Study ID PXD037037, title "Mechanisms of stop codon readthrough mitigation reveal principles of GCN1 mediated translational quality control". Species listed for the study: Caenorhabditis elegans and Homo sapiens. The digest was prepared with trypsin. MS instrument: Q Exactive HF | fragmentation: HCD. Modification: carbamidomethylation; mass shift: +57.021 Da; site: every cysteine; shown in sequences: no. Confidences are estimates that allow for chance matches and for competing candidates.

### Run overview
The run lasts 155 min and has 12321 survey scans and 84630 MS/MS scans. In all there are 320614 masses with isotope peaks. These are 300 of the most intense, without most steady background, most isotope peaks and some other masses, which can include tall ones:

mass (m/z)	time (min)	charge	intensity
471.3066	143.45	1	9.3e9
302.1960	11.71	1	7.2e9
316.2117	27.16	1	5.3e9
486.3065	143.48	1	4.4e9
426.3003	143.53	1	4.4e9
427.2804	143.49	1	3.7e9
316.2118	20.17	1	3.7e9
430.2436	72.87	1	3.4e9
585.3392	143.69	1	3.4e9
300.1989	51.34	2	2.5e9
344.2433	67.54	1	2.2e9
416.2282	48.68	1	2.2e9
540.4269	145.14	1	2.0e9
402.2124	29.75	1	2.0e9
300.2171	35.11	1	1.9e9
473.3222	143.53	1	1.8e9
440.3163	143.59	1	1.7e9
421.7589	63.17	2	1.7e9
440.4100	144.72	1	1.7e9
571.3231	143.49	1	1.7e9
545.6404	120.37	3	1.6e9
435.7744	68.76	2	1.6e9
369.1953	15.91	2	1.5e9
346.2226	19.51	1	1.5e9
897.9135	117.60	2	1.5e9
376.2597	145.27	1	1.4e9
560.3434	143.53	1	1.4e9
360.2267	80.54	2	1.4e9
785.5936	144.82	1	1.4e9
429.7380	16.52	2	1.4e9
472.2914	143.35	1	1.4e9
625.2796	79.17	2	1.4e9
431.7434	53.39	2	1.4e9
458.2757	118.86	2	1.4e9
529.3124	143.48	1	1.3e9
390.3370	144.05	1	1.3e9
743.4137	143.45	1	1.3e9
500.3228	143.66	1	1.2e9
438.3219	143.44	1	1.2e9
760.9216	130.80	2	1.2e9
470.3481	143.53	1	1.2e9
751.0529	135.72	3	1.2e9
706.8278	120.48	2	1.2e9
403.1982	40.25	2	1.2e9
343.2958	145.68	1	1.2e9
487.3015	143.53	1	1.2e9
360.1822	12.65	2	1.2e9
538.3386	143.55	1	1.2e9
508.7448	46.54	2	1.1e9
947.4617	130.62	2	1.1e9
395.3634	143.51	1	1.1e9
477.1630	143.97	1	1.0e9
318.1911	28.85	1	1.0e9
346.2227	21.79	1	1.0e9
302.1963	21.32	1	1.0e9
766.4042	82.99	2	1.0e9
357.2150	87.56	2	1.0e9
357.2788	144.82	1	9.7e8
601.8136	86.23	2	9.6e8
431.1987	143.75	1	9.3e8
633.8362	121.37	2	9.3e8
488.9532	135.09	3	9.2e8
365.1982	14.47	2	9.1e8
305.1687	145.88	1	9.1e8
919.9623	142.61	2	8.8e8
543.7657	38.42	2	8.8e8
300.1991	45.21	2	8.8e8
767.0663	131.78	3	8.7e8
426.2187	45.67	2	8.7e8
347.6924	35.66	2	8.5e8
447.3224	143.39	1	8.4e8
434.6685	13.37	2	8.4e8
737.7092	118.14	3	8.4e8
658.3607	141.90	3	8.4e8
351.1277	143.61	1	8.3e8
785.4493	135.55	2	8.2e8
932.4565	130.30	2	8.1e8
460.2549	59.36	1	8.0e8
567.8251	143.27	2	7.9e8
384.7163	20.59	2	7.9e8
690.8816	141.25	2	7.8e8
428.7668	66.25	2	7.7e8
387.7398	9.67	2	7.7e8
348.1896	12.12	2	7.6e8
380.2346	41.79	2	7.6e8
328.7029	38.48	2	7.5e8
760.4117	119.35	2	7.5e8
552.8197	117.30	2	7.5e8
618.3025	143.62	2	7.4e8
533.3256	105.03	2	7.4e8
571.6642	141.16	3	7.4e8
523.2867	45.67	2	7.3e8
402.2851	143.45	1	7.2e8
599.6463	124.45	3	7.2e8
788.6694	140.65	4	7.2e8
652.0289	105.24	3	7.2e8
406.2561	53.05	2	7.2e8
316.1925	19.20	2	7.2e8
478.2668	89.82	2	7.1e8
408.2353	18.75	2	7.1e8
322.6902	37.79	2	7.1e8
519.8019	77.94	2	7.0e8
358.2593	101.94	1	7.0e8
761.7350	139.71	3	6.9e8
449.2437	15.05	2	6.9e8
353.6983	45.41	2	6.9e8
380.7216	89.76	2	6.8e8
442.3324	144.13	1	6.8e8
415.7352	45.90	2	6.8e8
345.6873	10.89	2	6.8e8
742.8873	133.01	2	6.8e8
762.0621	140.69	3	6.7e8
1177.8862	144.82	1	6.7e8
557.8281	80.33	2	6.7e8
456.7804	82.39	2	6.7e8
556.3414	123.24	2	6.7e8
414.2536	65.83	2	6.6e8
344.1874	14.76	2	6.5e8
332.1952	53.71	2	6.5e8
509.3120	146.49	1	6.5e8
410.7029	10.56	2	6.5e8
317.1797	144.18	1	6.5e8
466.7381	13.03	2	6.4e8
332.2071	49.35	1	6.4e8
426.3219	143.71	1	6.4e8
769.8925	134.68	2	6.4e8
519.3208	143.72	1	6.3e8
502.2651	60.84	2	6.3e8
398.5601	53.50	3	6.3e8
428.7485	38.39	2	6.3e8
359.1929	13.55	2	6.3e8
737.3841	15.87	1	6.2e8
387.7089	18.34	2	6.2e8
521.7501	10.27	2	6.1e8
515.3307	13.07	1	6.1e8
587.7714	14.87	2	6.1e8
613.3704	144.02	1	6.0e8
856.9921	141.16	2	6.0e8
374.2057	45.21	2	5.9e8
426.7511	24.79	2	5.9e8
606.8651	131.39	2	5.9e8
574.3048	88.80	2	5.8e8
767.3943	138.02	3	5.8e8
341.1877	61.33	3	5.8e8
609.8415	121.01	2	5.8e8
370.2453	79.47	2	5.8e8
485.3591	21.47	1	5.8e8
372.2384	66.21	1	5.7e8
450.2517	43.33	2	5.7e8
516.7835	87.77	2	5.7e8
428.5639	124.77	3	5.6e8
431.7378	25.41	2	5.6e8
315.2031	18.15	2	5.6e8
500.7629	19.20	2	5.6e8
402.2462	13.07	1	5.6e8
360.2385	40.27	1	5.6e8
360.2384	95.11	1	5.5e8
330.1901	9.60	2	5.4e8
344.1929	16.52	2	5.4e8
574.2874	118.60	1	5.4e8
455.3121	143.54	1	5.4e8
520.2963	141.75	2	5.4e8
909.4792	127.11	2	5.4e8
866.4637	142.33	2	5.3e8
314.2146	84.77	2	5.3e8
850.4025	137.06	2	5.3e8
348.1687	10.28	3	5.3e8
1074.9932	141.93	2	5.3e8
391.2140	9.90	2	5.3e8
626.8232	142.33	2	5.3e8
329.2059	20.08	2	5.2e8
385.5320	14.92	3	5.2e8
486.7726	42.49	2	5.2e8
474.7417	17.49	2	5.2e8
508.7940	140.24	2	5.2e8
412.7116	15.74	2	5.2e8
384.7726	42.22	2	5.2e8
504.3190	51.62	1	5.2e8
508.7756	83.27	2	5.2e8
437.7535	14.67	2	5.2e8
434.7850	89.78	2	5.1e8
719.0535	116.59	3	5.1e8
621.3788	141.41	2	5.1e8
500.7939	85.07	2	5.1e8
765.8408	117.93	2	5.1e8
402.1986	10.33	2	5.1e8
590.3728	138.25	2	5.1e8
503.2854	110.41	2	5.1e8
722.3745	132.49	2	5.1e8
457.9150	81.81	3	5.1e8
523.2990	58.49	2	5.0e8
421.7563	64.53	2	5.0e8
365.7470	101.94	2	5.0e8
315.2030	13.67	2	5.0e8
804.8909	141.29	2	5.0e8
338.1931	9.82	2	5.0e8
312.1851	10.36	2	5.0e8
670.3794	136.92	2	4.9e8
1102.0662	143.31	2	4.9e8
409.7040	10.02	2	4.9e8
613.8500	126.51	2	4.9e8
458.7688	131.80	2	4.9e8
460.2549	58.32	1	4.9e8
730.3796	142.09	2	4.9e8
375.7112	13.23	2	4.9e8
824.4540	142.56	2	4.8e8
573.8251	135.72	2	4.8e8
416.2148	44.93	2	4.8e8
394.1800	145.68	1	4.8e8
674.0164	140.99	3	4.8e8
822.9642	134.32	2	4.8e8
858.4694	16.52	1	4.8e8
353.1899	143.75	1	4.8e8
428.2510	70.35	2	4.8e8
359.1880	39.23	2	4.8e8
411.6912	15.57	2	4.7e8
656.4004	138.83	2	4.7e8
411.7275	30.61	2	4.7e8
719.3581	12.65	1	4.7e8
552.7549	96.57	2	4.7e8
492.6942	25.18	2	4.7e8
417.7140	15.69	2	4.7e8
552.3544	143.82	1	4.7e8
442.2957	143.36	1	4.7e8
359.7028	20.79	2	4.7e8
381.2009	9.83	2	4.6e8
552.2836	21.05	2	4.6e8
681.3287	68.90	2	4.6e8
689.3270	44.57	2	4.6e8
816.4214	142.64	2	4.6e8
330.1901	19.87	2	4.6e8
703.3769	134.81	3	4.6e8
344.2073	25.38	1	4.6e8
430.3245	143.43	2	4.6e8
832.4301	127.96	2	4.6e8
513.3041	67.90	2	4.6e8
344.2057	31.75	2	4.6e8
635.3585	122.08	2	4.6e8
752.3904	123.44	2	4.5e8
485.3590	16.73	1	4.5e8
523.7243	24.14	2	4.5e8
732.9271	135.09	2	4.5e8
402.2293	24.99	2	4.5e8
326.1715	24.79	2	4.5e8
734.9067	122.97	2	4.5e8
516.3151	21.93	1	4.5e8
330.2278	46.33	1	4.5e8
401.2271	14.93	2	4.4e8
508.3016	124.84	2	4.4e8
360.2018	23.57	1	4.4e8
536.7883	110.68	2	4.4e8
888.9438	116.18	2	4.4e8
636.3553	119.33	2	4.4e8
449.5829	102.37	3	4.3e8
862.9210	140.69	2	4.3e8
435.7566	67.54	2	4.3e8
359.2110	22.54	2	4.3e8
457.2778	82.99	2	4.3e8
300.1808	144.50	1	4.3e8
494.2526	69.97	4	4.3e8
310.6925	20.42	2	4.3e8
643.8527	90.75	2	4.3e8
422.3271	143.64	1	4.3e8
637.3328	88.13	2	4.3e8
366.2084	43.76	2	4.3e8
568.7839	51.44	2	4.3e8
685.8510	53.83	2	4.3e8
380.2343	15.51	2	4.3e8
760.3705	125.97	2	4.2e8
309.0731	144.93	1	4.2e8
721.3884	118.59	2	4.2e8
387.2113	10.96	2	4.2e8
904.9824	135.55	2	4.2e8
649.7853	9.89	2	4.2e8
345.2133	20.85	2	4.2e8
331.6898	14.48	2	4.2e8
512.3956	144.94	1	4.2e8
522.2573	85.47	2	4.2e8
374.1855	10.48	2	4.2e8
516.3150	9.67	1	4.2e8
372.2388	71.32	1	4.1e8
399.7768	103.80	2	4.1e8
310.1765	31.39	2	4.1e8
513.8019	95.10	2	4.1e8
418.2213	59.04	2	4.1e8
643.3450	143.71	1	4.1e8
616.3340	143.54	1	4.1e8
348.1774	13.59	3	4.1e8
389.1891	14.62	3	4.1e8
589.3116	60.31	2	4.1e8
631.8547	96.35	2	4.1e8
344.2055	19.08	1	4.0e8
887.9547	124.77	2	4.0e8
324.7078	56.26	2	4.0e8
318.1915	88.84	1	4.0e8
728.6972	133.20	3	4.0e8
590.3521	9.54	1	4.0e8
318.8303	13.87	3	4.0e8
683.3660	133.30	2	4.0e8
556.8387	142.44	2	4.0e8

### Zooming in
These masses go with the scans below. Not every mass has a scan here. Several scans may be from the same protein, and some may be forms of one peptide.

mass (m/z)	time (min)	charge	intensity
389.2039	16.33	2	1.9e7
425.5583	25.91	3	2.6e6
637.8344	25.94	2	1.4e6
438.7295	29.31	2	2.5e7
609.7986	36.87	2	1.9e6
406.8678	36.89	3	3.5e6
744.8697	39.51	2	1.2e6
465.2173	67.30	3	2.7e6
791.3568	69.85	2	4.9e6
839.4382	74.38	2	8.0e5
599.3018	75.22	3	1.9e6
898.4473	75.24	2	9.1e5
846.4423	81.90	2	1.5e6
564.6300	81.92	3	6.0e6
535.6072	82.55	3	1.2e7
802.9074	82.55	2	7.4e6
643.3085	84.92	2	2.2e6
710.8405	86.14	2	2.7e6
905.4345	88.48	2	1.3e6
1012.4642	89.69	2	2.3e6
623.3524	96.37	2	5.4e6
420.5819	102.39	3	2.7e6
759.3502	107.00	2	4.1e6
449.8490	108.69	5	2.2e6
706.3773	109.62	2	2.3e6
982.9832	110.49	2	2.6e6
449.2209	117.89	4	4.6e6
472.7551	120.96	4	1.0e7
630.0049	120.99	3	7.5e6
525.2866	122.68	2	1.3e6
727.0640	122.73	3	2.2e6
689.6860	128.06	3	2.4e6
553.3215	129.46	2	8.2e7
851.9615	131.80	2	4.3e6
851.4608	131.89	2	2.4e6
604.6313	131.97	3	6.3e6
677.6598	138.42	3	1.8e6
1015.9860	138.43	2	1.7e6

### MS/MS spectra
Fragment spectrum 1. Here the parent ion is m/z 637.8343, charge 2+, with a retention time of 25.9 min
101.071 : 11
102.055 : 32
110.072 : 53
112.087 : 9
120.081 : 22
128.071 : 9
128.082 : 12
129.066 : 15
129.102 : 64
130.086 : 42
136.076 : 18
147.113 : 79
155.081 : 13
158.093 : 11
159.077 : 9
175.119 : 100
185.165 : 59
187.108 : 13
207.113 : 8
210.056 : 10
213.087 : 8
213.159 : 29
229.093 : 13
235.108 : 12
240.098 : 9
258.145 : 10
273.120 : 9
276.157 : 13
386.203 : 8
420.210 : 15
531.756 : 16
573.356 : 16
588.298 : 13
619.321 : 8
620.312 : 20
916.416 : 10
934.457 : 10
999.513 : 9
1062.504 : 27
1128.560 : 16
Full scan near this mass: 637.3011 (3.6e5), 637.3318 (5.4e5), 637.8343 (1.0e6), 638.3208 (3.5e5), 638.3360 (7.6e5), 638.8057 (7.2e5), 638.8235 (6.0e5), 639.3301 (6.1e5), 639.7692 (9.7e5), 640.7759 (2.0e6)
Identified fragments: 147.113 (y1); 276.157 (y2); 420.210 (y4); 1062.504 (y9); 531.756 (y9²⁺); 588.298 (y10²⁺); 213.159 (b2); 999.513 (b9); 1128.560 (b10); 129.102 (y1-H2O); 130.086 (y1-NH3); 258.145 (y2-H2O); 185.165 (a2); 102.055 (Imm-E); 112.087 (Imm-R-NH3)
Leading candidate: VIIERDESGEK [0.99]

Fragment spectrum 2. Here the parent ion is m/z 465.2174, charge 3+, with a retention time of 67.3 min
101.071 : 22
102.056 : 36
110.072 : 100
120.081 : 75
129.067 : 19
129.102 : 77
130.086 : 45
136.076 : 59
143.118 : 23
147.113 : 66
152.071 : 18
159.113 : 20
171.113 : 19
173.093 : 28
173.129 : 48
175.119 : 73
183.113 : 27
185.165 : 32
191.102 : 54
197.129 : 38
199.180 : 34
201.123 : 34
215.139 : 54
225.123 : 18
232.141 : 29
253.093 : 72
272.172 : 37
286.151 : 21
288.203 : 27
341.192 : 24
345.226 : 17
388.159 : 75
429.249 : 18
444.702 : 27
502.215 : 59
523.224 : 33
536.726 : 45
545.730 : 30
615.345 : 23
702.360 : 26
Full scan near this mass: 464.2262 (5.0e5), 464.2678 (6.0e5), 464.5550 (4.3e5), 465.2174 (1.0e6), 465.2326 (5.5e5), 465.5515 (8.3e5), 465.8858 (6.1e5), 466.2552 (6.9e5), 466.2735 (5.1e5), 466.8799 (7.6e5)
Identified fragments: 191.102 (y2); 253.093 (b2); 523.224 (b5); 388.159 (b7²⁺); 444.702 (b8²⁺); 502.215 (b9²⁺); 545.730 (b10²⁺); 173.093 (y2-H2O); 536.726 (b10-H2O²⁺); 110.072 (Imm-H)
Leading candidate: DHGNVHDLDSLTA [0.99]

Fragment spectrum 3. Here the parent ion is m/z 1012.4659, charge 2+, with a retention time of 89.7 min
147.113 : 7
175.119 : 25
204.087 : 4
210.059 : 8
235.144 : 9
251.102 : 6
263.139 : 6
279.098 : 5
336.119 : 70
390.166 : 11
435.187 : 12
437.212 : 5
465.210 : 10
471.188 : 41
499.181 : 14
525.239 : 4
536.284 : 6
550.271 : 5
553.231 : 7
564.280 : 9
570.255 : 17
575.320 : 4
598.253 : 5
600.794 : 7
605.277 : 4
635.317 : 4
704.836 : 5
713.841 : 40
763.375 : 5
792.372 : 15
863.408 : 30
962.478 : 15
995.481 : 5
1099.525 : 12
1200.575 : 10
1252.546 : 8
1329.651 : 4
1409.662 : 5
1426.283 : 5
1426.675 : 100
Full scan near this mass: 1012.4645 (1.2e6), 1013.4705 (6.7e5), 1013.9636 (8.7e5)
Identified fragments: 175.119 (y1); 575.320 (y5); 792.372 (y7); 863.408 (y8); 962.478 (y9); 1099.525 (y10); 550.271 (y10²⁺); 1200.575 (y11); 600.794 (y11²⁺); 1426.675 (y13); 713.841 (y13²⁺); 763.375 (y14²⁺); 336.119 (b3); 499.181 (b4); 598.253 (b5); 1409.662 (y13-NH3); 704.836 (y13-H2O²⁺); 471.188 (a4); 570.255 (a5); 235.144 (internal YV-CO); 251.102 (internal DY-CO); 263.139 (internal YV); 279.098 (internal DY); 435.187 (internal GDYV); 465.210 (internal PETH); 564.280 (internal PETHV); 635.317 (internal PETHVA)
Leading candidate: YGDYVPETHVAGCLTADR [0.99]

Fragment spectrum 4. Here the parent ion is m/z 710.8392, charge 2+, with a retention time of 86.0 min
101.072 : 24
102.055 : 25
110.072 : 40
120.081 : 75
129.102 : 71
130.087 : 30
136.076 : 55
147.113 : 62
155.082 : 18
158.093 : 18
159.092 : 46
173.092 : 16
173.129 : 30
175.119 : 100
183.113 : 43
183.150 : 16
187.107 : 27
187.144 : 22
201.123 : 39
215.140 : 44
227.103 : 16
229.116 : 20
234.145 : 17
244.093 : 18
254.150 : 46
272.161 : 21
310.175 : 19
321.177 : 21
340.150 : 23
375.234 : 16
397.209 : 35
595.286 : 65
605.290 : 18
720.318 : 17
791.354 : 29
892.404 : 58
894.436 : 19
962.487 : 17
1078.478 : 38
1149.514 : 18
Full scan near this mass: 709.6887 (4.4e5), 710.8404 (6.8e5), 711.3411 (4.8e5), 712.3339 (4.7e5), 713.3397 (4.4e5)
Identified fragments: 175.119 (y1); 375.234 (y3); 605.290 (y5); 720.318 (y6); 791.354 (y7); 892.404 (y8); 1078.478 (y9); 1149.514 (y10); 201.123 (b2); 272.161 (b3); 158.093 (y1-NH3); 183.113 (b2-H2O); 254.150 (b3-H2O); 173.129 (a2); 155.082 (internal TA-H2O); 173.092 (internal TA); 229.116 (internal DI); 159.092 (Imm-W)
Leading candidate: ISAAWTADDDISR [0.99]

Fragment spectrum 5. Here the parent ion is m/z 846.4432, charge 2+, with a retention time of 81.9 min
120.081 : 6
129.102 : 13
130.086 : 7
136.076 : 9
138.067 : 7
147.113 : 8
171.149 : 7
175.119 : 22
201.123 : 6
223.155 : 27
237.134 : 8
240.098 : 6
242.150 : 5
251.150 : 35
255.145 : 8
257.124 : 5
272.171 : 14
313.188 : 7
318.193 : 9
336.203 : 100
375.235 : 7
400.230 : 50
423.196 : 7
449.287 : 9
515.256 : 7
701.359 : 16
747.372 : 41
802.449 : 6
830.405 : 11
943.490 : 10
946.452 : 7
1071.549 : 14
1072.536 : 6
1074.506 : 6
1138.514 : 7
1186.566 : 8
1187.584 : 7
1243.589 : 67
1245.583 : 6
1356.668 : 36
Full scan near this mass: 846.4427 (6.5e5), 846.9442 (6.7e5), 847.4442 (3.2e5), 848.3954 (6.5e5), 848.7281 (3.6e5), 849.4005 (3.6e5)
Identified fragments: 175.119 (y1); 272.171 (y2); 400.230 (y3); 515.256 (y4); 701.359 (y6); 830.405 (y7); 943.490 (y8); 1071.549 (y9); 1186.566 (y10); 1243.589 (y11); 1356.668 (y12); 747.372 (y13²⁺); 336.203 (b3); 449.287 (b4); 255.145 (y2-NH3); 318.193 (b3-H2O); 171.149 (a2); 223.155 (internal HL-CO); 237.134 (internal VH); 242.150 (internal QL); 251.150 (internal HL); 423.196 (internal HLGD)
Leading candidate: VVHLGDQLESVDQPR [0.99]

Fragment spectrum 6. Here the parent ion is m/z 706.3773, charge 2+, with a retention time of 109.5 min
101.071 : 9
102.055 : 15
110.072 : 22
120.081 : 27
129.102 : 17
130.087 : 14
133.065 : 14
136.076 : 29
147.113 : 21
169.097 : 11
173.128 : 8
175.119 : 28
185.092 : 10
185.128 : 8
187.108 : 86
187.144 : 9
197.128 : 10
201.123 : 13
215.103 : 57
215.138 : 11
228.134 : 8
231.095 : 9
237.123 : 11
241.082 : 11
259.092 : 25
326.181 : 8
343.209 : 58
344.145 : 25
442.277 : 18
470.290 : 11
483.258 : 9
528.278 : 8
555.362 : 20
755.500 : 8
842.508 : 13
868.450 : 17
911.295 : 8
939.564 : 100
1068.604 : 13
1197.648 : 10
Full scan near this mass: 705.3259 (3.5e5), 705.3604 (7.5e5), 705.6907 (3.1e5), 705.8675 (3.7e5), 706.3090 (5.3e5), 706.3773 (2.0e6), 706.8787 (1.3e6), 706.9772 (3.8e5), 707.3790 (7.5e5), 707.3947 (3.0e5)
Identified fragments: 175.119 (y1); 343.209 (y3); 442.277 (y4); 555.362 (y5); 842.508 (y8); 939.564 (y9); 470.290 (y9²⁺); 1068.604 (y10); 1197.648 (y11); 215.103 (b2); 344.145 (b3); 326.181 (y3-NH3); 187.108 (a2); 169.097 (internal PA); 173.128 (internal SL-CO); 185.092 (internal PS); 197.128 (internal VP); 201.123 (internal SL); 241.082 (internal EE-H2O); 259.092 (internal EE); 102.055 (Imm-E)
Leading candidate: DVEEPSSLLVPAR [0.99]

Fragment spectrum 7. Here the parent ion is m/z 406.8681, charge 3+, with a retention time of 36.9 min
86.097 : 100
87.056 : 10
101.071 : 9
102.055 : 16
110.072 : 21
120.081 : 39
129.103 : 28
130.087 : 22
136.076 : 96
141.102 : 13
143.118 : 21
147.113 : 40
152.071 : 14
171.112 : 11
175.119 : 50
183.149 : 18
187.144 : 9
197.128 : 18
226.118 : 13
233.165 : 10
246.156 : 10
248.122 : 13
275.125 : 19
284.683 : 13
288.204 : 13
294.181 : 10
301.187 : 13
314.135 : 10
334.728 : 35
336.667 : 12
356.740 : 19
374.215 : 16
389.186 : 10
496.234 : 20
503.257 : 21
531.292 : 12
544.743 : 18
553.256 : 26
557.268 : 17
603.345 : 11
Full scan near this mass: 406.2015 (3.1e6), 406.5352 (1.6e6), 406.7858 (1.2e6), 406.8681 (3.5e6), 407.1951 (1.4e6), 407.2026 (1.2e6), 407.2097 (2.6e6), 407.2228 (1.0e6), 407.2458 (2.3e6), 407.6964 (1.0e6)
Identified fragments: 175.119 (y1); 496.234 (y7²⁺); 553.256 (y8²⁺); 544.743 (y8-NH3²⁺); 86.097 (Imm-L/I); 87.056 (Imm-N); 102.055 (Imm-E)
Leading candidate: LNSEEWERR [0.90]

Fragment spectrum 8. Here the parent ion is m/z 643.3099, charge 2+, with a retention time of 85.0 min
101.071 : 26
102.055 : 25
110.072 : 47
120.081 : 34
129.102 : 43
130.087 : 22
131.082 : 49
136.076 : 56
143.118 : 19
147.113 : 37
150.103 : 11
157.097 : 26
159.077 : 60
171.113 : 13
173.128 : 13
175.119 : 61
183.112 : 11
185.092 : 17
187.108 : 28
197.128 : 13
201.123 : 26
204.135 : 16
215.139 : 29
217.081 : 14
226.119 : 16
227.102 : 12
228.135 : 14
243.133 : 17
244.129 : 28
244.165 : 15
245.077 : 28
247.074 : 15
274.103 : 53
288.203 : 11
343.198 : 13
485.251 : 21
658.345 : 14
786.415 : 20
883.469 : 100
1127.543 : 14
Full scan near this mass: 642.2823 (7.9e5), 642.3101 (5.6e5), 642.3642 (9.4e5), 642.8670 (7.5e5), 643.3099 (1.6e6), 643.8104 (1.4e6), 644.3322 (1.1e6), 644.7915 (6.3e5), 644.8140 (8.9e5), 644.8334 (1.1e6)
Identified fragments: 175.119 (y1); 485.251 (y3); 786.415 (y6); 883.469 (y7); 1127.543 (y9); 159.077 (b2); 274.103 (b3); 131.082 (a2); 157.097 (internal PS-CO); 185.092 (internal PS); 197.128 (internal TI-H2O); 215.139 (internal TI); 217.081 (internal DE-CO); 227.102 (internal EP); 245.077 (internal DE); 102.055 (Imm-E); 120.081 (Imm-F); 136.076 (Imm-Y)
Leading candidate: SADEPSTIFYR [0.99]

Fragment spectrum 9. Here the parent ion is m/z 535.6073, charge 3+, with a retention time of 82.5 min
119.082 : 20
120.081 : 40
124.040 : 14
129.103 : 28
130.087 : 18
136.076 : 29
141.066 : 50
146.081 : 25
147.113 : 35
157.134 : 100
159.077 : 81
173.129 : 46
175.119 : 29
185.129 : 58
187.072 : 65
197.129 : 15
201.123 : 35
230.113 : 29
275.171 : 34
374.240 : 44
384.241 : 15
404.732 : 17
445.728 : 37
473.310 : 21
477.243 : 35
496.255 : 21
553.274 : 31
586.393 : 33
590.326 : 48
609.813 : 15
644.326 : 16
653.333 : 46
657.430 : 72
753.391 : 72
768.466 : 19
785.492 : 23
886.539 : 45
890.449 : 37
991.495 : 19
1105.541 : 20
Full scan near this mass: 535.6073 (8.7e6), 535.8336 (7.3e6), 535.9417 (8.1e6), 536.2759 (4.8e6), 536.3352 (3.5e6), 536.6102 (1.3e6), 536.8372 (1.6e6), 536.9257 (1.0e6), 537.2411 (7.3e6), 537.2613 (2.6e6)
Identified fragments: 175.119 (y1); 477.243 (y4); 590.326 (y5); 753.391 (y6); 890.449 (y7); 445.728 (y7²⁺); 991.495 (y8); 496.255 (y8²⁺); 1105.541 (y9); 553.274 (y9²⁺); 609.813 (y10²⁺); 653.333 (y11²⁺); 187.072 (b2); 644.326 (y11-H2O²⁺); 159.077 (a2); 173.129 (internal IS-CO); 201.123 (internal IS); 136.076 (Imm-Y)
Leading candidate: GEISLNTHYLSTNR [0.99]
Further peaks fit a co-eluting peptide: ALTQALVVGAK/2 at m/z 535.83, with 147.113 (y1); 185.129 (b2); 275.171 (y3); 374.240 (y4); 473.310 (y5); 586.393 (y6); 657.430 (y7); 785.492 (y8); 886.539 (y9)

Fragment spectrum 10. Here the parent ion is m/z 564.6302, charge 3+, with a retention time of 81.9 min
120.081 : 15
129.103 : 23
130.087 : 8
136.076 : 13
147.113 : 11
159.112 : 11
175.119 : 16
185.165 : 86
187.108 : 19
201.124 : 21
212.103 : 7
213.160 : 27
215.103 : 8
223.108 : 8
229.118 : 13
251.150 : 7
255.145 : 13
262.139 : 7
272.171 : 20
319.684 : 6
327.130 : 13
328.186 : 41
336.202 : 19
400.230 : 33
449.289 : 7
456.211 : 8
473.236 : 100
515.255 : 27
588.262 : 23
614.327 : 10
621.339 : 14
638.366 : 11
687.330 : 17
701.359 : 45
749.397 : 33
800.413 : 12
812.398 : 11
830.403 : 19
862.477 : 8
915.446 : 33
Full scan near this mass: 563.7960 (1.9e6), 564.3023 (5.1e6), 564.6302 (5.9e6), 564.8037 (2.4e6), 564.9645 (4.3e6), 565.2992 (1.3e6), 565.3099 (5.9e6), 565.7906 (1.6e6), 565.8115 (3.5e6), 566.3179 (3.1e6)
The same neutral mass as scan 5, at another charge and at about the same time. Shared peaks include that scan's b3, b4, y1, y2, y3, y4, y6 and y7.
Identified fragments: 175.119 (y1); 272.171 (y2); 400.230 (y3); 515.255 (y4); 614.327 (y5); 701.359 (y6); 830.403 (y7); 336.202 (b3); 449.289 (b4); 621.339 (b6); 749.397 (b7); 862.477 (b8); 255.145 (y2-NH3); 812.398 (y7-H2O)
Leading candidate: VVHLGDQLESVDQPR [0.99]

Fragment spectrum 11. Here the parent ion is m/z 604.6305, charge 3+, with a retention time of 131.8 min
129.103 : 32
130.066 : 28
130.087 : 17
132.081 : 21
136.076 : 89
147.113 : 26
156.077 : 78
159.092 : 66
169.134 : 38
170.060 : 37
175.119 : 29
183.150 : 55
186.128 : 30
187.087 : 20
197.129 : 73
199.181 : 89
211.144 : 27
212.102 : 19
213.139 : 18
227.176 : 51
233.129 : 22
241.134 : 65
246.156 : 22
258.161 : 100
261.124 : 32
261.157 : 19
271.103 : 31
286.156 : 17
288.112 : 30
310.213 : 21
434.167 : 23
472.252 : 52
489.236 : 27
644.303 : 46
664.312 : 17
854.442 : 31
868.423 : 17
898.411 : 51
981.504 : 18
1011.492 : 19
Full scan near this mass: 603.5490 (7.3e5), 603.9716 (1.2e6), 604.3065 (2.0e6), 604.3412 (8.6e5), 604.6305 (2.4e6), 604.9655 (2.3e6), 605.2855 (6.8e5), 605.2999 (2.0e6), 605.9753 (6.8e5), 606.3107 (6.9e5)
Identified fragments: 156.077 (y1); 271.103 (y2); 434.167 (y3); 644.303 (y5); 854.442 (y7); 286.156 (b2); 258.161 (a2); 489.236 (internal PIYD); 136.076 (Imm-Y); 159.092 (Imm-W)
Leading candidate: WVFTTEGHPLPIYDH [0.90]

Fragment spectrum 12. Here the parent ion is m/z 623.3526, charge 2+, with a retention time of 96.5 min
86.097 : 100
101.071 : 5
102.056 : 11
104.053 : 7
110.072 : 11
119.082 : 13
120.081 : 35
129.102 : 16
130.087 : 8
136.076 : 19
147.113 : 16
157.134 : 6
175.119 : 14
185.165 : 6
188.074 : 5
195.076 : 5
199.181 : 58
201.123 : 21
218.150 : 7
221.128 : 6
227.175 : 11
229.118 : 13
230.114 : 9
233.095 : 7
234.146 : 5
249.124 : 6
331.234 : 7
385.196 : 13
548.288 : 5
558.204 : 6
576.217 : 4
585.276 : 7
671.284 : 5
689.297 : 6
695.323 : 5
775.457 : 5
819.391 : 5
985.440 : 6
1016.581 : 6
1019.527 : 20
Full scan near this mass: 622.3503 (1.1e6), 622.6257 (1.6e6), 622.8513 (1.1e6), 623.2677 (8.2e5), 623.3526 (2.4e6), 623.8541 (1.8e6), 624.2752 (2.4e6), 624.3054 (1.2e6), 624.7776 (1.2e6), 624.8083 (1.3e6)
Identified fragments: 147.113 (y1); 218.150 (y2); 331.234 (y3); 775.457 (y7); 1019.527 (y9); 227.175 (b2); 129.102 (y1-H2O); 130.087 (y1-NH3); 201.123 (y2-NH3); 199.181 (a2); 229.118 (internal ID); 86.097 (Imm-L/I); 102.056 (Imm-E)
Leading candidate: IIDETTELLAK [0.99]

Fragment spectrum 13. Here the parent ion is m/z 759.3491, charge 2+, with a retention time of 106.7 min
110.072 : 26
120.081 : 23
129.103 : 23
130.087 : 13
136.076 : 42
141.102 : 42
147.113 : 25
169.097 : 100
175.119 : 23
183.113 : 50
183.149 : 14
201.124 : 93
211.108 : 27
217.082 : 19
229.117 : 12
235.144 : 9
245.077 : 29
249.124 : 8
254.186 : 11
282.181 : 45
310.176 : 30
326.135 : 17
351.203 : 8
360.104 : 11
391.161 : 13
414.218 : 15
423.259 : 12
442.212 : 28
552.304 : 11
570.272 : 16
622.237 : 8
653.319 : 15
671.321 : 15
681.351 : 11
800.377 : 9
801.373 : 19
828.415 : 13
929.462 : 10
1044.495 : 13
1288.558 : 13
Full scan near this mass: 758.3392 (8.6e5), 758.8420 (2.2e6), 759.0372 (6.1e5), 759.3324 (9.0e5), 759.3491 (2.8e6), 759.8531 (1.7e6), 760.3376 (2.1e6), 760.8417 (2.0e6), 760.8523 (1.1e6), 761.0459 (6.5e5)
Identified fragments: 147.113 (y1); 310.176 (y2); 423.259 (y3); 552.304 (y4); 681.351 (y5); 828.415 (y6); 929.462 (y7); 1044.495 (y8); 1288.558 (y10); 229.117 (b2); 129.103 (y1-H2O); 130.087 (y1-NH3); 211.108 (b2-H2O); 326.135 (b3-H2O); 201.124 (a2); 360.104 (internal DED); 120.081 (Imm-F); 136.076 (Imm-Y)
Leading candidate: EVDEDTFEEIYK isolated at M+1 [0.90]

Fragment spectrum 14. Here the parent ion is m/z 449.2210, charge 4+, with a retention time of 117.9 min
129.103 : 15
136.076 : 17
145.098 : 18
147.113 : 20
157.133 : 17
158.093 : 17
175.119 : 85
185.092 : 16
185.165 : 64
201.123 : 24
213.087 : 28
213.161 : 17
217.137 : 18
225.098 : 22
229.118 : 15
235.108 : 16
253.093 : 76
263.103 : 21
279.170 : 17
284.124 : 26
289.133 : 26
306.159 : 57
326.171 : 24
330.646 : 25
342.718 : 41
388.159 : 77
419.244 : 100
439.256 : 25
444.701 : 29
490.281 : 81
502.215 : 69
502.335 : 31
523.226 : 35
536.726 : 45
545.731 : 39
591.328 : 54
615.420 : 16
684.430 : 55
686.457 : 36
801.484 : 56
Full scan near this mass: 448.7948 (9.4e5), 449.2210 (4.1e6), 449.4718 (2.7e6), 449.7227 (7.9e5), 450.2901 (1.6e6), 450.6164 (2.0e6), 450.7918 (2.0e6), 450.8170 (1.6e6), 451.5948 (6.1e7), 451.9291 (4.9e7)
Relative to scan 2, the neutral mass is about 400.22 Da heavier. The peaks in common include that scan's b2, b5, b7²⁺, b8²⁺, b9²⁺ and b10²⁺. Shifted by that mass: that scan's y2 to 591.328 (y5 here).
Identified fragments: 175.119 (y1); 306.159 (y2); 419.244 (y3); 490.281 (y4); 591.328 (y5); 253.093 (b2); 523.226 (b5); 330.646 (b6²⁺); 388.159 (b7²⁺); 444.701 (b8²⁺); 502.215 (b9²⁺); 545.731 (b10²⁺); 158.093 (y1-NH3); 289.133 (y2-NH3); 536.726 (b10-H2O²⁺); 225.098 (a2); 201.123 (internal SL); 229.118 (internal DL)
Leading candidate: DHGNVHDLDSLTALMR [0.99]

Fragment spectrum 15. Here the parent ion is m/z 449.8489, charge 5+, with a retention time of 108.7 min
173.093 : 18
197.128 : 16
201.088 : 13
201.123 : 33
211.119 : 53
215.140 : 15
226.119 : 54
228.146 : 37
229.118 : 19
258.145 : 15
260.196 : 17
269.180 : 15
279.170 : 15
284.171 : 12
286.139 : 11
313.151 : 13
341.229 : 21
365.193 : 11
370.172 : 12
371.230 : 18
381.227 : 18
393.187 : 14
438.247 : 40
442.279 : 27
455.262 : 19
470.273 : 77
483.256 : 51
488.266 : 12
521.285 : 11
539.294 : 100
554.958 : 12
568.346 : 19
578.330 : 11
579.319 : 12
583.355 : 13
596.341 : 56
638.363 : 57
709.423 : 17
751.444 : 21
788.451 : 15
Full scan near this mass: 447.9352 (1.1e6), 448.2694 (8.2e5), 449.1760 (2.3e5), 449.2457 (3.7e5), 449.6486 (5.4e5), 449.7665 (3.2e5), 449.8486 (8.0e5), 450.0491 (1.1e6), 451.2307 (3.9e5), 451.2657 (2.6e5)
Identified fragments: 260.196 (y2); 788.451 (y7); 228.146 (b2); 341.229 (b3); 470.273 (b4); 583.355 (b5); 371.230 (y3-NH3); 211.119 (b2-NH3); 442.279 (a4)
Leading candidate: ARLELAEAHNTIHSLEAQLK isolated at M+1 [0.85]

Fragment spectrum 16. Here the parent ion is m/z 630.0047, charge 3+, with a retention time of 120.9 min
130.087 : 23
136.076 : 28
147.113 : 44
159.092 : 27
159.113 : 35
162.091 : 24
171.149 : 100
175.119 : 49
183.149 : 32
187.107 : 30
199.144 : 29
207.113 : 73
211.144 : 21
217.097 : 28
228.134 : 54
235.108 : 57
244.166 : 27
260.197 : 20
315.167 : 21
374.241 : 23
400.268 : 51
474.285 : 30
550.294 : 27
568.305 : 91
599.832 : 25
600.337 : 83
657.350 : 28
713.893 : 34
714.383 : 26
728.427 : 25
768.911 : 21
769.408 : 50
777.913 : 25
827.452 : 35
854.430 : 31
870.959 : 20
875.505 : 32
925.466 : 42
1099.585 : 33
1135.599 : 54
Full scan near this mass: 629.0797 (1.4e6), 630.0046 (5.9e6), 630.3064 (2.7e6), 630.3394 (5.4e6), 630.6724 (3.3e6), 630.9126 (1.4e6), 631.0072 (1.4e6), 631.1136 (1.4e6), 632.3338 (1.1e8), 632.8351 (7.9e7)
Identified fragments: 147.113 (y1); 260.197 (y2); 374.241 (y3); 600.337 (y5); 728.427 (y6); 875.505 (y7); 1099.585 (y9); 550.294 (y9²⁺); 599.832 (y10²⁺); 657.350 (y11²⁺); 713.893 (y12²⁺); 777.913 (y13²⁺); 827.452 (y14²⁺); 870.959 (y15²⁺); 235.108 (b2); 130.087 (y1-NH3); 768.911 (y13-H2O²⁺); 769.408 (y13-NH3²⁺); 217.097 (b2-H2O); 207.113 (a2); 159.113 (internal SV-CO); 187.107 (internal SV); 228.134 (internal VQ); 315.167 (internal SVQ)
Leading candidate: FSVQLDVSHFKPENLK [0.99]

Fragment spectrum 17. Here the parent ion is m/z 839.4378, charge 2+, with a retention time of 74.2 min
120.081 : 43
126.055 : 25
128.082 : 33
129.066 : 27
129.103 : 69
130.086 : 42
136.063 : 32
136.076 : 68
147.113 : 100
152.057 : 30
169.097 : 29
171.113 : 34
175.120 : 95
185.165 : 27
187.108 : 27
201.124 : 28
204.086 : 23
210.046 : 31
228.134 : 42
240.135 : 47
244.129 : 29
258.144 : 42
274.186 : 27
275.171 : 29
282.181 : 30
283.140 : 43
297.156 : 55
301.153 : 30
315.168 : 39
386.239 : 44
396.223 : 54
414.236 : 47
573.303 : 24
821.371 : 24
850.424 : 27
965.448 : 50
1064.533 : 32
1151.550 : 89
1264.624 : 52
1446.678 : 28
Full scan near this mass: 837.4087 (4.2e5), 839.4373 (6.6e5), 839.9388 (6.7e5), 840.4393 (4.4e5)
Identified fragments: 147.113 (y1); 275.171 (y2); 850.424 (y8); 965.448 (y9); 1064.533 (y10); 1151.550 (y11); 1264.624 (y12); 171.113 (b2); 228.134 (b3); 315.168 (b4); 414.236 (b5); 129.103 (y1-H2O); 130.086 (y1-NH3); 258.144 (y2-NH3); 297.156 (b4-H2O); 396.223 (b5-H2O); 386.239 (a5); 169.097 (internal SV-H2O); 187.108 (internal SV); 201.124 (internal IS); 244.129 (internal GSV)
Leading candidate: LGGSVISVDSQSSSVQK [0.99]

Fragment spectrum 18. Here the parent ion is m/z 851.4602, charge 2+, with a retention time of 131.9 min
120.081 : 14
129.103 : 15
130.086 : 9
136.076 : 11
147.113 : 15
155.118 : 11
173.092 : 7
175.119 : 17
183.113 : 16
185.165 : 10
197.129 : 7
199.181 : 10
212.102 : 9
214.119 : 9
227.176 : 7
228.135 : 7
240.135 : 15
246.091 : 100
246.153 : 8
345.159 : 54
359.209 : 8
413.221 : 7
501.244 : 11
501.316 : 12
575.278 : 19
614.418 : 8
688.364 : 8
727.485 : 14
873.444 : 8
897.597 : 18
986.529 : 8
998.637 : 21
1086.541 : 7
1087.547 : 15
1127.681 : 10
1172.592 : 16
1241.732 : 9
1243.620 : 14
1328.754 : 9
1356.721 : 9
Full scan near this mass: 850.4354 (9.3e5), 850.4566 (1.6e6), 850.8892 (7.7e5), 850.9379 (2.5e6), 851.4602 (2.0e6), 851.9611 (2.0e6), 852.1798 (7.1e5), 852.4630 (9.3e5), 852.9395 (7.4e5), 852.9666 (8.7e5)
Identified fragments: 175.119 (y1); 501.316 (y4); 727.485 (y6); 897.597 (y8); 998.637 (y9); 1127.681 (y10); 1241.732 (y11); 1328.754 (y12); 173.092 (b2)
Leading candidate: ATSNSNETGLLINVIR [0.99]

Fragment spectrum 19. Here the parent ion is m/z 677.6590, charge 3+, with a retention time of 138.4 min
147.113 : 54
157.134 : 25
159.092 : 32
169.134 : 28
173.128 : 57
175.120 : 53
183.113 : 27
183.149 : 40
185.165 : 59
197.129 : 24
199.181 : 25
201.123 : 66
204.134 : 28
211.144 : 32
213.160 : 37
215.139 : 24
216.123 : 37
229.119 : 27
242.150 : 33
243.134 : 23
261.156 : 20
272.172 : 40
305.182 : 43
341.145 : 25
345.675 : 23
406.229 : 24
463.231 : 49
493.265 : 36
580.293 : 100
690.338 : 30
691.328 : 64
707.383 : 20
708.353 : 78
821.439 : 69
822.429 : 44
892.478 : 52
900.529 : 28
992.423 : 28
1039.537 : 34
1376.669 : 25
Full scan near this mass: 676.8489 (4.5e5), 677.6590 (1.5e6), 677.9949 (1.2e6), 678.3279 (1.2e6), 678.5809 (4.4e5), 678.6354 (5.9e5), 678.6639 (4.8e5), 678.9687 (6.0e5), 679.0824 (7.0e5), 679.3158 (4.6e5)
Identified fragments: 147.113 (y1); 204.134 (y2); 305.182 (y3); 406.229 (y4); 493.265 (y5); 580.293 (y6); 708.353 (y7); 821.439 (y8); 892.478 (y9); 1039.537 (y10); 201.123 (b2); 992.423 (b9); 690.338 (y7-H2O); 691.328 (y7-NH3); 345.675 (y7-H2O²⁺); 183.113 (b2-H2O); 173.128 (a2); 215.139 (internal EL-CO); 242.150 (internal IQ); 243.134 (internal EL)
Leading candidate: VTSMDSELEFAIQSSTTGK [0.99]

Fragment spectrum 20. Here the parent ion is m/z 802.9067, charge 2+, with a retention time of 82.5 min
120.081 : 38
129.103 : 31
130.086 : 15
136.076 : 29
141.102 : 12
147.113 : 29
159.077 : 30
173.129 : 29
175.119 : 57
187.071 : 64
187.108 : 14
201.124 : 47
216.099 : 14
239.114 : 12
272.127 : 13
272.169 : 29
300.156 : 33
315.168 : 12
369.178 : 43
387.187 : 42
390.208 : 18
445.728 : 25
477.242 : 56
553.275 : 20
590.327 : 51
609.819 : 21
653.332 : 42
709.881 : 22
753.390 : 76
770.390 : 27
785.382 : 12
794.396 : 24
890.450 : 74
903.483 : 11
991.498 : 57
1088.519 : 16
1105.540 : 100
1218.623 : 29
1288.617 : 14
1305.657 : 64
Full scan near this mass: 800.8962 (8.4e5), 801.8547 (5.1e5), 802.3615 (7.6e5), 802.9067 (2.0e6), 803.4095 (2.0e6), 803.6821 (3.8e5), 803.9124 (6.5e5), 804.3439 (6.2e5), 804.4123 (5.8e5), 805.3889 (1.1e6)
The same neutral mass as scan 9, at another charge and at about the same time. Shared peaks include that scan's y6, y7, y7²⁺, y8, y9, y9²⁺, y10²⁺ and y11²⁺.
Identified fragments: 175.119 (y1); 390.208 (y3); 477.242 (y4); 590.327 (y5); 753.390 (y6); 890.450 (y7); 445.728 (y7²⁺); 991.498 (y8); 1105.540 (y9); 553.275 (y9²⁺); 1218.623 (y10); 609.819 (y10²⁺); 1305.657 (y11); 653.332 (y11²⁺); 187.071 (b2); 300.156 (b3); 387.187 (b4); 1088.519 (y9-NH3); 369.178 (b4-H2O); 159.077 (a2); 794.396 (parent-NH3²⁺); 173.129 (internal IS-CO); 201.124 (internal IS); 216.099 (internal NT); 239.114 (internal TH); 315.168 (internal SLN); 136.076 (Imm-Y)
Leading candidate: GEISLNTHYLSTNR [0.99]

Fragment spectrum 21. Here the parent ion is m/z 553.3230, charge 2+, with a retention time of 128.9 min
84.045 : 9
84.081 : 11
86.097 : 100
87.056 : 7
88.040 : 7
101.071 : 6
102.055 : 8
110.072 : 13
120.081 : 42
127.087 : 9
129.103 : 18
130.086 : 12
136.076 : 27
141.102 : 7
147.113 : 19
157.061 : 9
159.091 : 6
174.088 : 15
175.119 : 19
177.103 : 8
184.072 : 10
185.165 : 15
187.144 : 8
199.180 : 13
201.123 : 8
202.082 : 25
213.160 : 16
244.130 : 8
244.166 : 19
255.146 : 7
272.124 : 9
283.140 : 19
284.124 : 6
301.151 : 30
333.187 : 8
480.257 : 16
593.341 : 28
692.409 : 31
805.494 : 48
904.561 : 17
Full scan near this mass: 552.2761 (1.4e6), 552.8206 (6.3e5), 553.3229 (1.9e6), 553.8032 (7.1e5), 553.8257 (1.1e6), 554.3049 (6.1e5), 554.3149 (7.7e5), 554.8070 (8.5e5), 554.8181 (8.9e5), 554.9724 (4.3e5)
Identified fragments: 175.119 (y1); 333.187 (y3); 480.257 (y4); 593.341 (y5); 692.409 (y6); 805.494 (y7); 904.561 (y8); 202.082 (b2); 301.151 (b3); 184.072 (b2-H2O); 283.140 (b3-H2O); 284.124 (b3-NH3); 87.056 (a1); 174.088 (a2); 185.165 (internal VL-CO); 213.160 (internal VL); 86.097 (Imm-L/I); 120.081 (Imm-F)
Leading candidate: NSVLVLFGTR [0.99]

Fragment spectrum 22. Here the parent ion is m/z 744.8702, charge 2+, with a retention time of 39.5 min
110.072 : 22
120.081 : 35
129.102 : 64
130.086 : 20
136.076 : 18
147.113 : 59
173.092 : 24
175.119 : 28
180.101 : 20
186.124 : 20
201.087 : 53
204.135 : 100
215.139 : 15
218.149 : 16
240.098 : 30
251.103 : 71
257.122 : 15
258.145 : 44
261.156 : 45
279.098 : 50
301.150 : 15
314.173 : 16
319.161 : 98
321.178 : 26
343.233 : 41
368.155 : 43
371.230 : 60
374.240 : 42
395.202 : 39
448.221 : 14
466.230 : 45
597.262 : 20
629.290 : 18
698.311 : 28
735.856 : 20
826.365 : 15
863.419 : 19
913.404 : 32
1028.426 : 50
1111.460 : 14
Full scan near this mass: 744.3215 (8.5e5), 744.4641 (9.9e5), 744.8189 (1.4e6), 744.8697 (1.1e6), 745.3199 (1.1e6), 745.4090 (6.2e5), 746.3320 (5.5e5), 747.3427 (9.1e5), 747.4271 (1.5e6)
Identified fragments: 147.113 (y1); 321.178 (y3); 863.419 (y9); 257.122 (b2); 129.102 (y1-H2O); 130.086 (y1-NH3); 240.098 (b2-NH3); 368.155 (b3-NH3); 735.856 (parent-H2O²⁺)
Leading candidate: QQQIQDGGAEISSK [0.90]
Further peaks fit a co-eluting peptide: AELM(ox)DSQTSDYGR/2 at m/z 744.82, with 175.119 (y1); 201.087 (b2); 314.173 (b3); 395.202 (y3); 597.262 (y5); 698.311 (y6); 826.365 (y7); 913.404 (y8); 1028.426 (y9)

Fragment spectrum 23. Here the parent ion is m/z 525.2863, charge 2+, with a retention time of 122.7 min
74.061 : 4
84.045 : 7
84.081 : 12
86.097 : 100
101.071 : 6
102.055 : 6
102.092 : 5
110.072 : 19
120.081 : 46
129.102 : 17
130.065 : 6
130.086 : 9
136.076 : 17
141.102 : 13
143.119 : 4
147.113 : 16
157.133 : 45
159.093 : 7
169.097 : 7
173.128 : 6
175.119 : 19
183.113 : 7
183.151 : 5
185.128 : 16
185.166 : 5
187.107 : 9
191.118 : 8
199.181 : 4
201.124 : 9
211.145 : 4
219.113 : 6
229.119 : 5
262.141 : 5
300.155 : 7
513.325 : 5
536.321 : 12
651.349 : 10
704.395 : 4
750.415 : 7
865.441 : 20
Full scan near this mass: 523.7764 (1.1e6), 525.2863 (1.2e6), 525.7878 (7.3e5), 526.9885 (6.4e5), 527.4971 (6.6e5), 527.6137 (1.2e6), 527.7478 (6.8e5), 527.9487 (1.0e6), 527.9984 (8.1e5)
Identified fragments: 147.113 (y1); 750.415 (y6); 865.441 (y7); 185.128 (b2); 300.155 (b3); 129.102 (y1-H2O); 130.086 (y1-NH3); 157.133 (a2); 84.081 (Imm-K-NH3); 86.097 (Imm-L/I); 136.076 (Imm-Y)
Leading candidate: LADYNVNIK [0.45]

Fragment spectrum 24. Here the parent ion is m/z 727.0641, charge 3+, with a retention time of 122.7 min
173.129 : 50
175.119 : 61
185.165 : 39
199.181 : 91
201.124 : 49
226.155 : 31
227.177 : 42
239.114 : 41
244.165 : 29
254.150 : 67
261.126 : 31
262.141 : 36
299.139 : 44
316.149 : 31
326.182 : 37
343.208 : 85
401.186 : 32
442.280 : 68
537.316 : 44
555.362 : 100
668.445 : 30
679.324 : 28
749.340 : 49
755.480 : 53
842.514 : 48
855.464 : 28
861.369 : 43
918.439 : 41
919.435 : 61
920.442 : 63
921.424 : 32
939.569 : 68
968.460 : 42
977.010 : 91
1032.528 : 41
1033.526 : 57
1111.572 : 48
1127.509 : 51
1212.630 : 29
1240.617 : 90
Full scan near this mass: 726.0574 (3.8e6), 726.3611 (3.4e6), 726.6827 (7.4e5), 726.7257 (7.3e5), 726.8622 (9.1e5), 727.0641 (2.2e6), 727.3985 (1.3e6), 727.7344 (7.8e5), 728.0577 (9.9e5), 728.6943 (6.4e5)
Against scan 6, this peptide measures about 767.43 Da heavier. The peaks in common include scan 6's y1, y3, y4, y5, y8 and y9. Moved by the same mass: that scan's b3 to 1111.572 (b10 here).
Identified fragments: 175.119 (y1); 343.208 (y3); 442.280 (y4); 555.362 (y5); 668.445 (y6); 755.480 (y7); 842.514 (y8); 939.569 (y9); 855.464 (y16²⁺); 977.010 (y18²⁺); 227.177 (b2); 1111.572 (b10); 1240.617 (b11); 326.182 (y3-NH3); 199.181 (a2); 1212.630 (a11); 173.129 (internal SL-CO); 201.124 (internal SL)
Leading candidate: LLNEAARDVEEPSSLLVPAR [0.99]

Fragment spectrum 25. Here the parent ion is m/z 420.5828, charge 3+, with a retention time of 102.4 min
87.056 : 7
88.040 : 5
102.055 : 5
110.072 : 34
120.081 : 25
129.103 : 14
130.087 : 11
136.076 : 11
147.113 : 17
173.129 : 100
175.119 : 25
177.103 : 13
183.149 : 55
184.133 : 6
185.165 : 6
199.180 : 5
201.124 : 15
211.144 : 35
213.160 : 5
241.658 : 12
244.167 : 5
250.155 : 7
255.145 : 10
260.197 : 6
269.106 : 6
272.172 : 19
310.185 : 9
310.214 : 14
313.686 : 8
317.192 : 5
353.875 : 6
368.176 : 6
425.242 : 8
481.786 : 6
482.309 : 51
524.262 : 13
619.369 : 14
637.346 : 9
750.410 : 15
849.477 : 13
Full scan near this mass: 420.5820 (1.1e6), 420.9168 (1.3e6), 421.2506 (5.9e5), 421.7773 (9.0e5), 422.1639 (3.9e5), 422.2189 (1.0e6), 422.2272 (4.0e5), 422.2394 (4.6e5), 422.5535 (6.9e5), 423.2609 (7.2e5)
Identified fragments: 175.119 (y1); 272.172 (y2); 482.309 (y4); 241.658 (y4²⁺); 619.369 (y5); 310.185 (y5²⁺); 750.410 (y6); 849.477 (y7); 425.242 (y7²⁺); 481.786 (y8²⁺); 353.875 (y9³⁺); 201.124 (b2); 255.145 (y2-NH3); 173.129 (a2); 183.149 (internal LP-CO); 185.165 (internal IV-CO); 211.144 (internal LP); 213.160 (internal IV); 269.106 (internal MH); 310.214 (internal PIV); 368.176 (internal VMH); 110.072 (Imm-H)
Leading candidate: SLPIVMHPLPR [0.99]

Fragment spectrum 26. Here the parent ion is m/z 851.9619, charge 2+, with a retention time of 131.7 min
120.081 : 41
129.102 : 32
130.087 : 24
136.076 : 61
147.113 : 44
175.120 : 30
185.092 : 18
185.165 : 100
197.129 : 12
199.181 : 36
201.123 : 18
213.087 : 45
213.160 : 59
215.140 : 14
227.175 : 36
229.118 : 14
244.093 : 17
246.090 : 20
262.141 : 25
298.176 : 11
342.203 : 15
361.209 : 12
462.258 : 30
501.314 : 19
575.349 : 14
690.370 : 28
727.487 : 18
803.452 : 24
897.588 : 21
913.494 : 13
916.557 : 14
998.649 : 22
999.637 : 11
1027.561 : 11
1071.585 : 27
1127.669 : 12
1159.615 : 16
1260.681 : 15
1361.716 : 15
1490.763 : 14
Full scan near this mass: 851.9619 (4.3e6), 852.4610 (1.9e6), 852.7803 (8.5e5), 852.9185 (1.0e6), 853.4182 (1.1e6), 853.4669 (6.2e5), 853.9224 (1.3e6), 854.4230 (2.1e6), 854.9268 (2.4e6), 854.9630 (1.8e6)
Identified fragments: 147.113 (y1); 262.141 (y2); 361.209 (y3); 462.258 (y4); 575.349 (y5); 690.370 (y6); 803.452 (y7); 1159.615 (y10); 1260.681 (y11); 1361.716 (y12); 1490.763 (y13); 213.160 (b2); 342.203 (b3); 129.102 (y1-H2O); 130.087 (y1-NH3); 1027.561 (y9-NH3); 185.165 (a2); 197.129 (internal IT-H2O); 199.181 (internal LI-CO); 201.123 (internal TV); 215.140 (internal IT); 227.175 (internal LI); 229.118 (internal VE); 244.093 (internal DQ)
Leading candidate: LVETTDQLIDITVDK [0.99]

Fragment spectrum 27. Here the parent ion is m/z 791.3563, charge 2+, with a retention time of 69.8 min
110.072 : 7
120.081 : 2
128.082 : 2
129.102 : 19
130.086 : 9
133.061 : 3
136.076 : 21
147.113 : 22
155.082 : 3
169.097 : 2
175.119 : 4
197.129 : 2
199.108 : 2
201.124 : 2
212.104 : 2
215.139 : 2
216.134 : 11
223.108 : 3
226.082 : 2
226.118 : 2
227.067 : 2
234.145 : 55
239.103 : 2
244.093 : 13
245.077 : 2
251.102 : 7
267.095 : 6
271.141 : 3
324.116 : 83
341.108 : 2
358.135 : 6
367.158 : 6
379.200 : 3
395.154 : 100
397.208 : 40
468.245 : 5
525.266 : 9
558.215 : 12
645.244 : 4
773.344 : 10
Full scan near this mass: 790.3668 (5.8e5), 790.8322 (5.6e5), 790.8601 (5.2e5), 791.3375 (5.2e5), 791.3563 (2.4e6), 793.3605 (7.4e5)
Identified fragments: none
Leading candidate: no peptide assigned

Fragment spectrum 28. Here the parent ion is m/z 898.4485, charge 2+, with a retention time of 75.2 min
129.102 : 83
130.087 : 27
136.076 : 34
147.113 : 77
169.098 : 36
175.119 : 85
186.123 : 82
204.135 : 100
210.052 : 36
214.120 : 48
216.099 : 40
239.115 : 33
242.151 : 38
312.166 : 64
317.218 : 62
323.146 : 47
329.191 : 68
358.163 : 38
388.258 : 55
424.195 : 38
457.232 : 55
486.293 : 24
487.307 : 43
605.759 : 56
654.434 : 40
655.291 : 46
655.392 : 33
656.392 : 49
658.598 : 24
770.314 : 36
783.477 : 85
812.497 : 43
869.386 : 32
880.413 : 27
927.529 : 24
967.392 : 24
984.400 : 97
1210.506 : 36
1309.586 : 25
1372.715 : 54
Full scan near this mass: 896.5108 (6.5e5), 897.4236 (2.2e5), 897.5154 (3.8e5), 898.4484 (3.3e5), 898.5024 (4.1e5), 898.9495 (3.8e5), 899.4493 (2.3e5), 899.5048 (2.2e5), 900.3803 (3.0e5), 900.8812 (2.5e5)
Identified fragments: 147.113 (y1); 204.135 (y2); 317.218 (y3); 388.258 (y4); 812.497 (y8); 927.529 (y9); 216.099 (b2); 770.314 (b7); 869.386 (b8); 984.400 (b9); 1210.506 (b11); 605.759 (b11²⁺); 1309.586 (b12); 655.291 (b12²⁺); 129.102 (y1-H2O); 130.087 (y1-NH3); 186.123 (y2-H2O); 967.392 (b9-NH3); 242.151 (internal ALG)
Leading candidate: NTSSHNEVDPEVVALGK [0.99]

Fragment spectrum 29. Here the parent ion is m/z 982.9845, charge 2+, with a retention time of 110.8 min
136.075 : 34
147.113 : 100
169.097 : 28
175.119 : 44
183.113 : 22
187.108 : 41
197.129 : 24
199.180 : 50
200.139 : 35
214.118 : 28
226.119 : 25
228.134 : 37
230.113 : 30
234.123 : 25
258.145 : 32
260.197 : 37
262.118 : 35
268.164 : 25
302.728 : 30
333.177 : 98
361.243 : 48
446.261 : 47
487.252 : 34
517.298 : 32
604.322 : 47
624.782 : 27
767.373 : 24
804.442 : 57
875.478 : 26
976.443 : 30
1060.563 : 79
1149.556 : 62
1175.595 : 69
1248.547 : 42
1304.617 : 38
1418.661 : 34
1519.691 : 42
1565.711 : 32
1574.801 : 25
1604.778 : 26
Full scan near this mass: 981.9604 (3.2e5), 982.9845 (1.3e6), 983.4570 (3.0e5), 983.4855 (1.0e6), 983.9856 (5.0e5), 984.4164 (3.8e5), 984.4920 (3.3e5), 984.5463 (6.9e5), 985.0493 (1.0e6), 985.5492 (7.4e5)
Identified fragments: 147.113 (y1); 333.177 (y3); 446.261 (y4); 517.298 (y5); 1248.547 (b10); 624.782 (b10²⁺); 1519.691 (b13); 258.145 (y2-H2O)
Leading candidate: TEDRDLFNQEISAIGEK [0.90]

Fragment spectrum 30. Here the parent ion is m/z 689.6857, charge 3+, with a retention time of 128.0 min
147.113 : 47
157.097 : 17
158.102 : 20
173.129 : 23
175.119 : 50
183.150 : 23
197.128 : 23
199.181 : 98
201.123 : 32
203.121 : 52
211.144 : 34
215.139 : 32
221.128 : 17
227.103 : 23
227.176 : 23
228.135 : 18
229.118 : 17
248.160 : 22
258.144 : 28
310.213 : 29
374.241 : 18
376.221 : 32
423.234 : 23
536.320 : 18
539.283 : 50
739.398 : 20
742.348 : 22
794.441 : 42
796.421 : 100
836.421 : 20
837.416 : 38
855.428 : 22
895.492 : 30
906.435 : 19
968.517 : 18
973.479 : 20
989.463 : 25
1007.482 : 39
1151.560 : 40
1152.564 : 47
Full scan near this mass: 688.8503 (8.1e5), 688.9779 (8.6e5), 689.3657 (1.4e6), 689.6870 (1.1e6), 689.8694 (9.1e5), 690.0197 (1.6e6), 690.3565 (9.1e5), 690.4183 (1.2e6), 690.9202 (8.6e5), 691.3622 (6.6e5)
Identified fragments: 147.113 (y1); 248.160 (y2); 376.221 (y4); 539.283 (y5); 739.398 (y7); 796.421 (y8); 895.492 (y9); 423.234 (b4); 536.320 (b5); 837.416 (b8); 906.435 (b9-H2O); 1007.482 (b10-H2O); 258.144 (internal GSI)
Leading candidate: ATLHLEDGSTFVGSIYGATK [0.99]

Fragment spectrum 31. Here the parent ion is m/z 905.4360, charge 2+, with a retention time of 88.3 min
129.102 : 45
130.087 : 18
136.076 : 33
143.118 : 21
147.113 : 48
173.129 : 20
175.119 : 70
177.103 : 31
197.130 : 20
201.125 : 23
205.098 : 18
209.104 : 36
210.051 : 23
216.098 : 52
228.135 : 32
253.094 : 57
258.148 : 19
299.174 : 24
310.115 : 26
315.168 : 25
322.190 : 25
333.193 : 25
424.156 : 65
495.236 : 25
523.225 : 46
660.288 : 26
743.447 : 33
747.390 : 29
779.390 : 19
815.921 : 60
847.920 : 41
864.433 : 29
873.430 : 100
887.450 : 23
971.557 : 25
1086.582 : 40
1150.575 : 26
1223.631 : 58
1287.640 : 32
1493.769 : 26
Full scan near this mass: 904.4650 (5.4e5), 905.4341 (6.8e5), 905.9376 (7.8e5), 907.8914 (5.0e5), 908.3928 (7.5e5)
Compared with scan 14, the neutral mass is about 16.00 Da heavier. Recurring here: that scan's b2, b5 and y1.
Identified fragments: 175.119 (y1); 1150.575 (y10); 1287.640 (y11); 779.390 (y14²⁺); 847.920 (y15²⁺); 253.094 (b2); 310.115 (b3); 424.156 (b4); 523.225 (b5); 660.288 (b6); 743.447 (y7-CH4SO); 971.557 (y9-CH4SO); 1086.582 (y10-CH4SO); 1493.769 (y14-CH4SO); 747.390 (y14-CH4SO²⁺); 815.921 (y15-CH4SO²⁺); 873.430 (parent-CH4SO²⁺)
Leading candidate: DHGNVHDLDSLTALM(ox)R [0.90]

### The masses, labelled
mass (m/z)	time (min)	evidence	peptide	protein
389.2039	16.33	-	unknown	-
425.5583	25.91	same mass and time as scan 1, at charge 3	VIIERDESGEK	SET domain-containing protein (O45995)
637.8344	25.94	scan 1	VIIERDESGEK	SET domain-containing protein (O45995)
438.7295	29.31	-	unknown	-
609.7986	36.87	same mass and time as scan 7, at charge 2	LNSEEWERR	erm-1
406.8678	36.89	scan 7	LNSEEWERR	erm-1
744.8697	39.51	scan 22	QQQIQDGGAEISSK	dab-1
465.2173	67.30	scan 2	DHGNVHDLDSLTA	F09B12.3
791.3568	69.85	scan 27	unknown	-
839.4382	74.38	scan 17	LGGSVISVDSQSSSVQK	pyr-1
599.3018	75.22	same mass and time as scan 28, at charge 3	NTSSHNEVDPEVVALGK	sec-8
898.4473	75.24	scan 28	NTSSHNEVDPEVVALGK	sec-8
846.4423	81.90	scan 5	VVHLGDQLESVDQPR	sec-10
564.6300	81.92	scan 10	VVHLGDQLESVDQPR	sec-10
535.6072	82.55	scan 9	GEISLNTHYLSTNR	MARVEL domain-containing protein (H2KZR1)
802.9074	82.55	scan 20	GEISLNTHYLSTNR	MARVEL domain-containing protein (H2KZR1)
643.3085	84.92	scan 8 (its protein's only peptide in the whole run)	SADEPSTIFYR	rpc-11 (rests on one peptide)
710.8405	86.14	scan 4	ISAAWTADDDISR	sec-8
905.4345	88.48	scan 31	DHGNVHDLDSLTALM(ox)R	F09B12.3
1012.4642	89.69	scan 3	YGDYVPETHVAGCLTADR	erm-1
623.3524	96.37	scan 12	IIDETTELLAK	SET domain-containing protein (O45995)
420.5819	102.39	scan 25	SLPIVMHPLPR	pyr-1
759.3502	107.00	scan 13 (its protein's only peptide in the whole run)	EVDEDTFEEIYK isolated at M+1	lsm-3 (rests on one peptide)
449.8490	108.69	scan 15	ARLELAEAHNTIHSLEAQLK isolated at M+1	erm-1
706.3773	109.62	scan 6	DVEEPSSLLVPAR	pyr-1
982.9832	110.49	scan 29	TEDRDLFNQEISAIGEK	pyr-1
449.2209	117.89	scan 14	DHGNVHDLDSLTALMR	F09B12.3
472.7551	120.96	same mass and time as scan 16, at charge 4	FSVQLDVSHFKPENLK	hsp-16.41
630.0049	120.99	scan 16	FSVQLDVSHFKPENLK	hsp-16.41
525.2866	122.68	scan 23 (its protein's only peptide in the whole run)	LADYNVNIK (only a guess)	GATOR2 complex protein MIO zinc-ribbon like domain-containing protein (O61201), if the peptide is right (rests on one peptide)
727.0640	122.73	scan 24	LLNEAARDVEEPSSLLVPAR	pyr-1
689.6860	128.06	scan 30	ATLHLEDGSTFVGSIYGATK	pyr-1
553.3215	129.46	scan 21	NSVLVLFGTR	acp-6
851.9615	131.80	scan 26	LVETTDQLIDITVDK	SET domain-containing protein (O45995)
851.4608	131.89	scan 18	ATSNSNETGLLINVIR	sec-8
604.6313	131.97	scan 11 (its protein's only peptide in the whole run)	WVFTTEGHPLPIYDH	mans-3 (rests on one peptide)
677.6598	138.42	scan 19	VTSMDSELEFAIQSSTTGK	erm-1
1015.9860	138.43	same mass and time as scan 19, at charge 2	VTSMDSELEFAIQSSTTGK	erm-1

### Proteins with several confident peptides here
- Scans 1, 12 and 26: 3 peptides of SET domain-containing protein (CELE_ZK1053.4, O45995). These scans cover residues 111-125, 161-171 and 415-425 of its 701 residues.
- Scans 2, 14 and 31: 2 peptides of Putative phospholipase B-like 2 (F09B12.3, O62146). These scans cover residues 453-468 of its 582 residues.
- Scans 3, 7, 15 and 19: 4 peptides of Moesin/ezrin/radixin homolog 1 (erm-1, G5EGU8). These scans cover residues 10-28, 135-152, 164-172 and 358-377 of its 566 residues.
- Scans 4, 18 and 28: 3 peptides of Exocyst complex component 4 (sec-8, Q9XWS2). These scans cover residues 23-38, 567-579 and 734-750 of its 893 residues.
- Scans 6, 17, 24, 25, 29 and 30: 6 peptides of Multifunctional protein pyr-1 (pyr-1, Q18990). These scans cover residues 3-22, 509-525, 1941-1957 and 2128-2158 of its 2198 residues.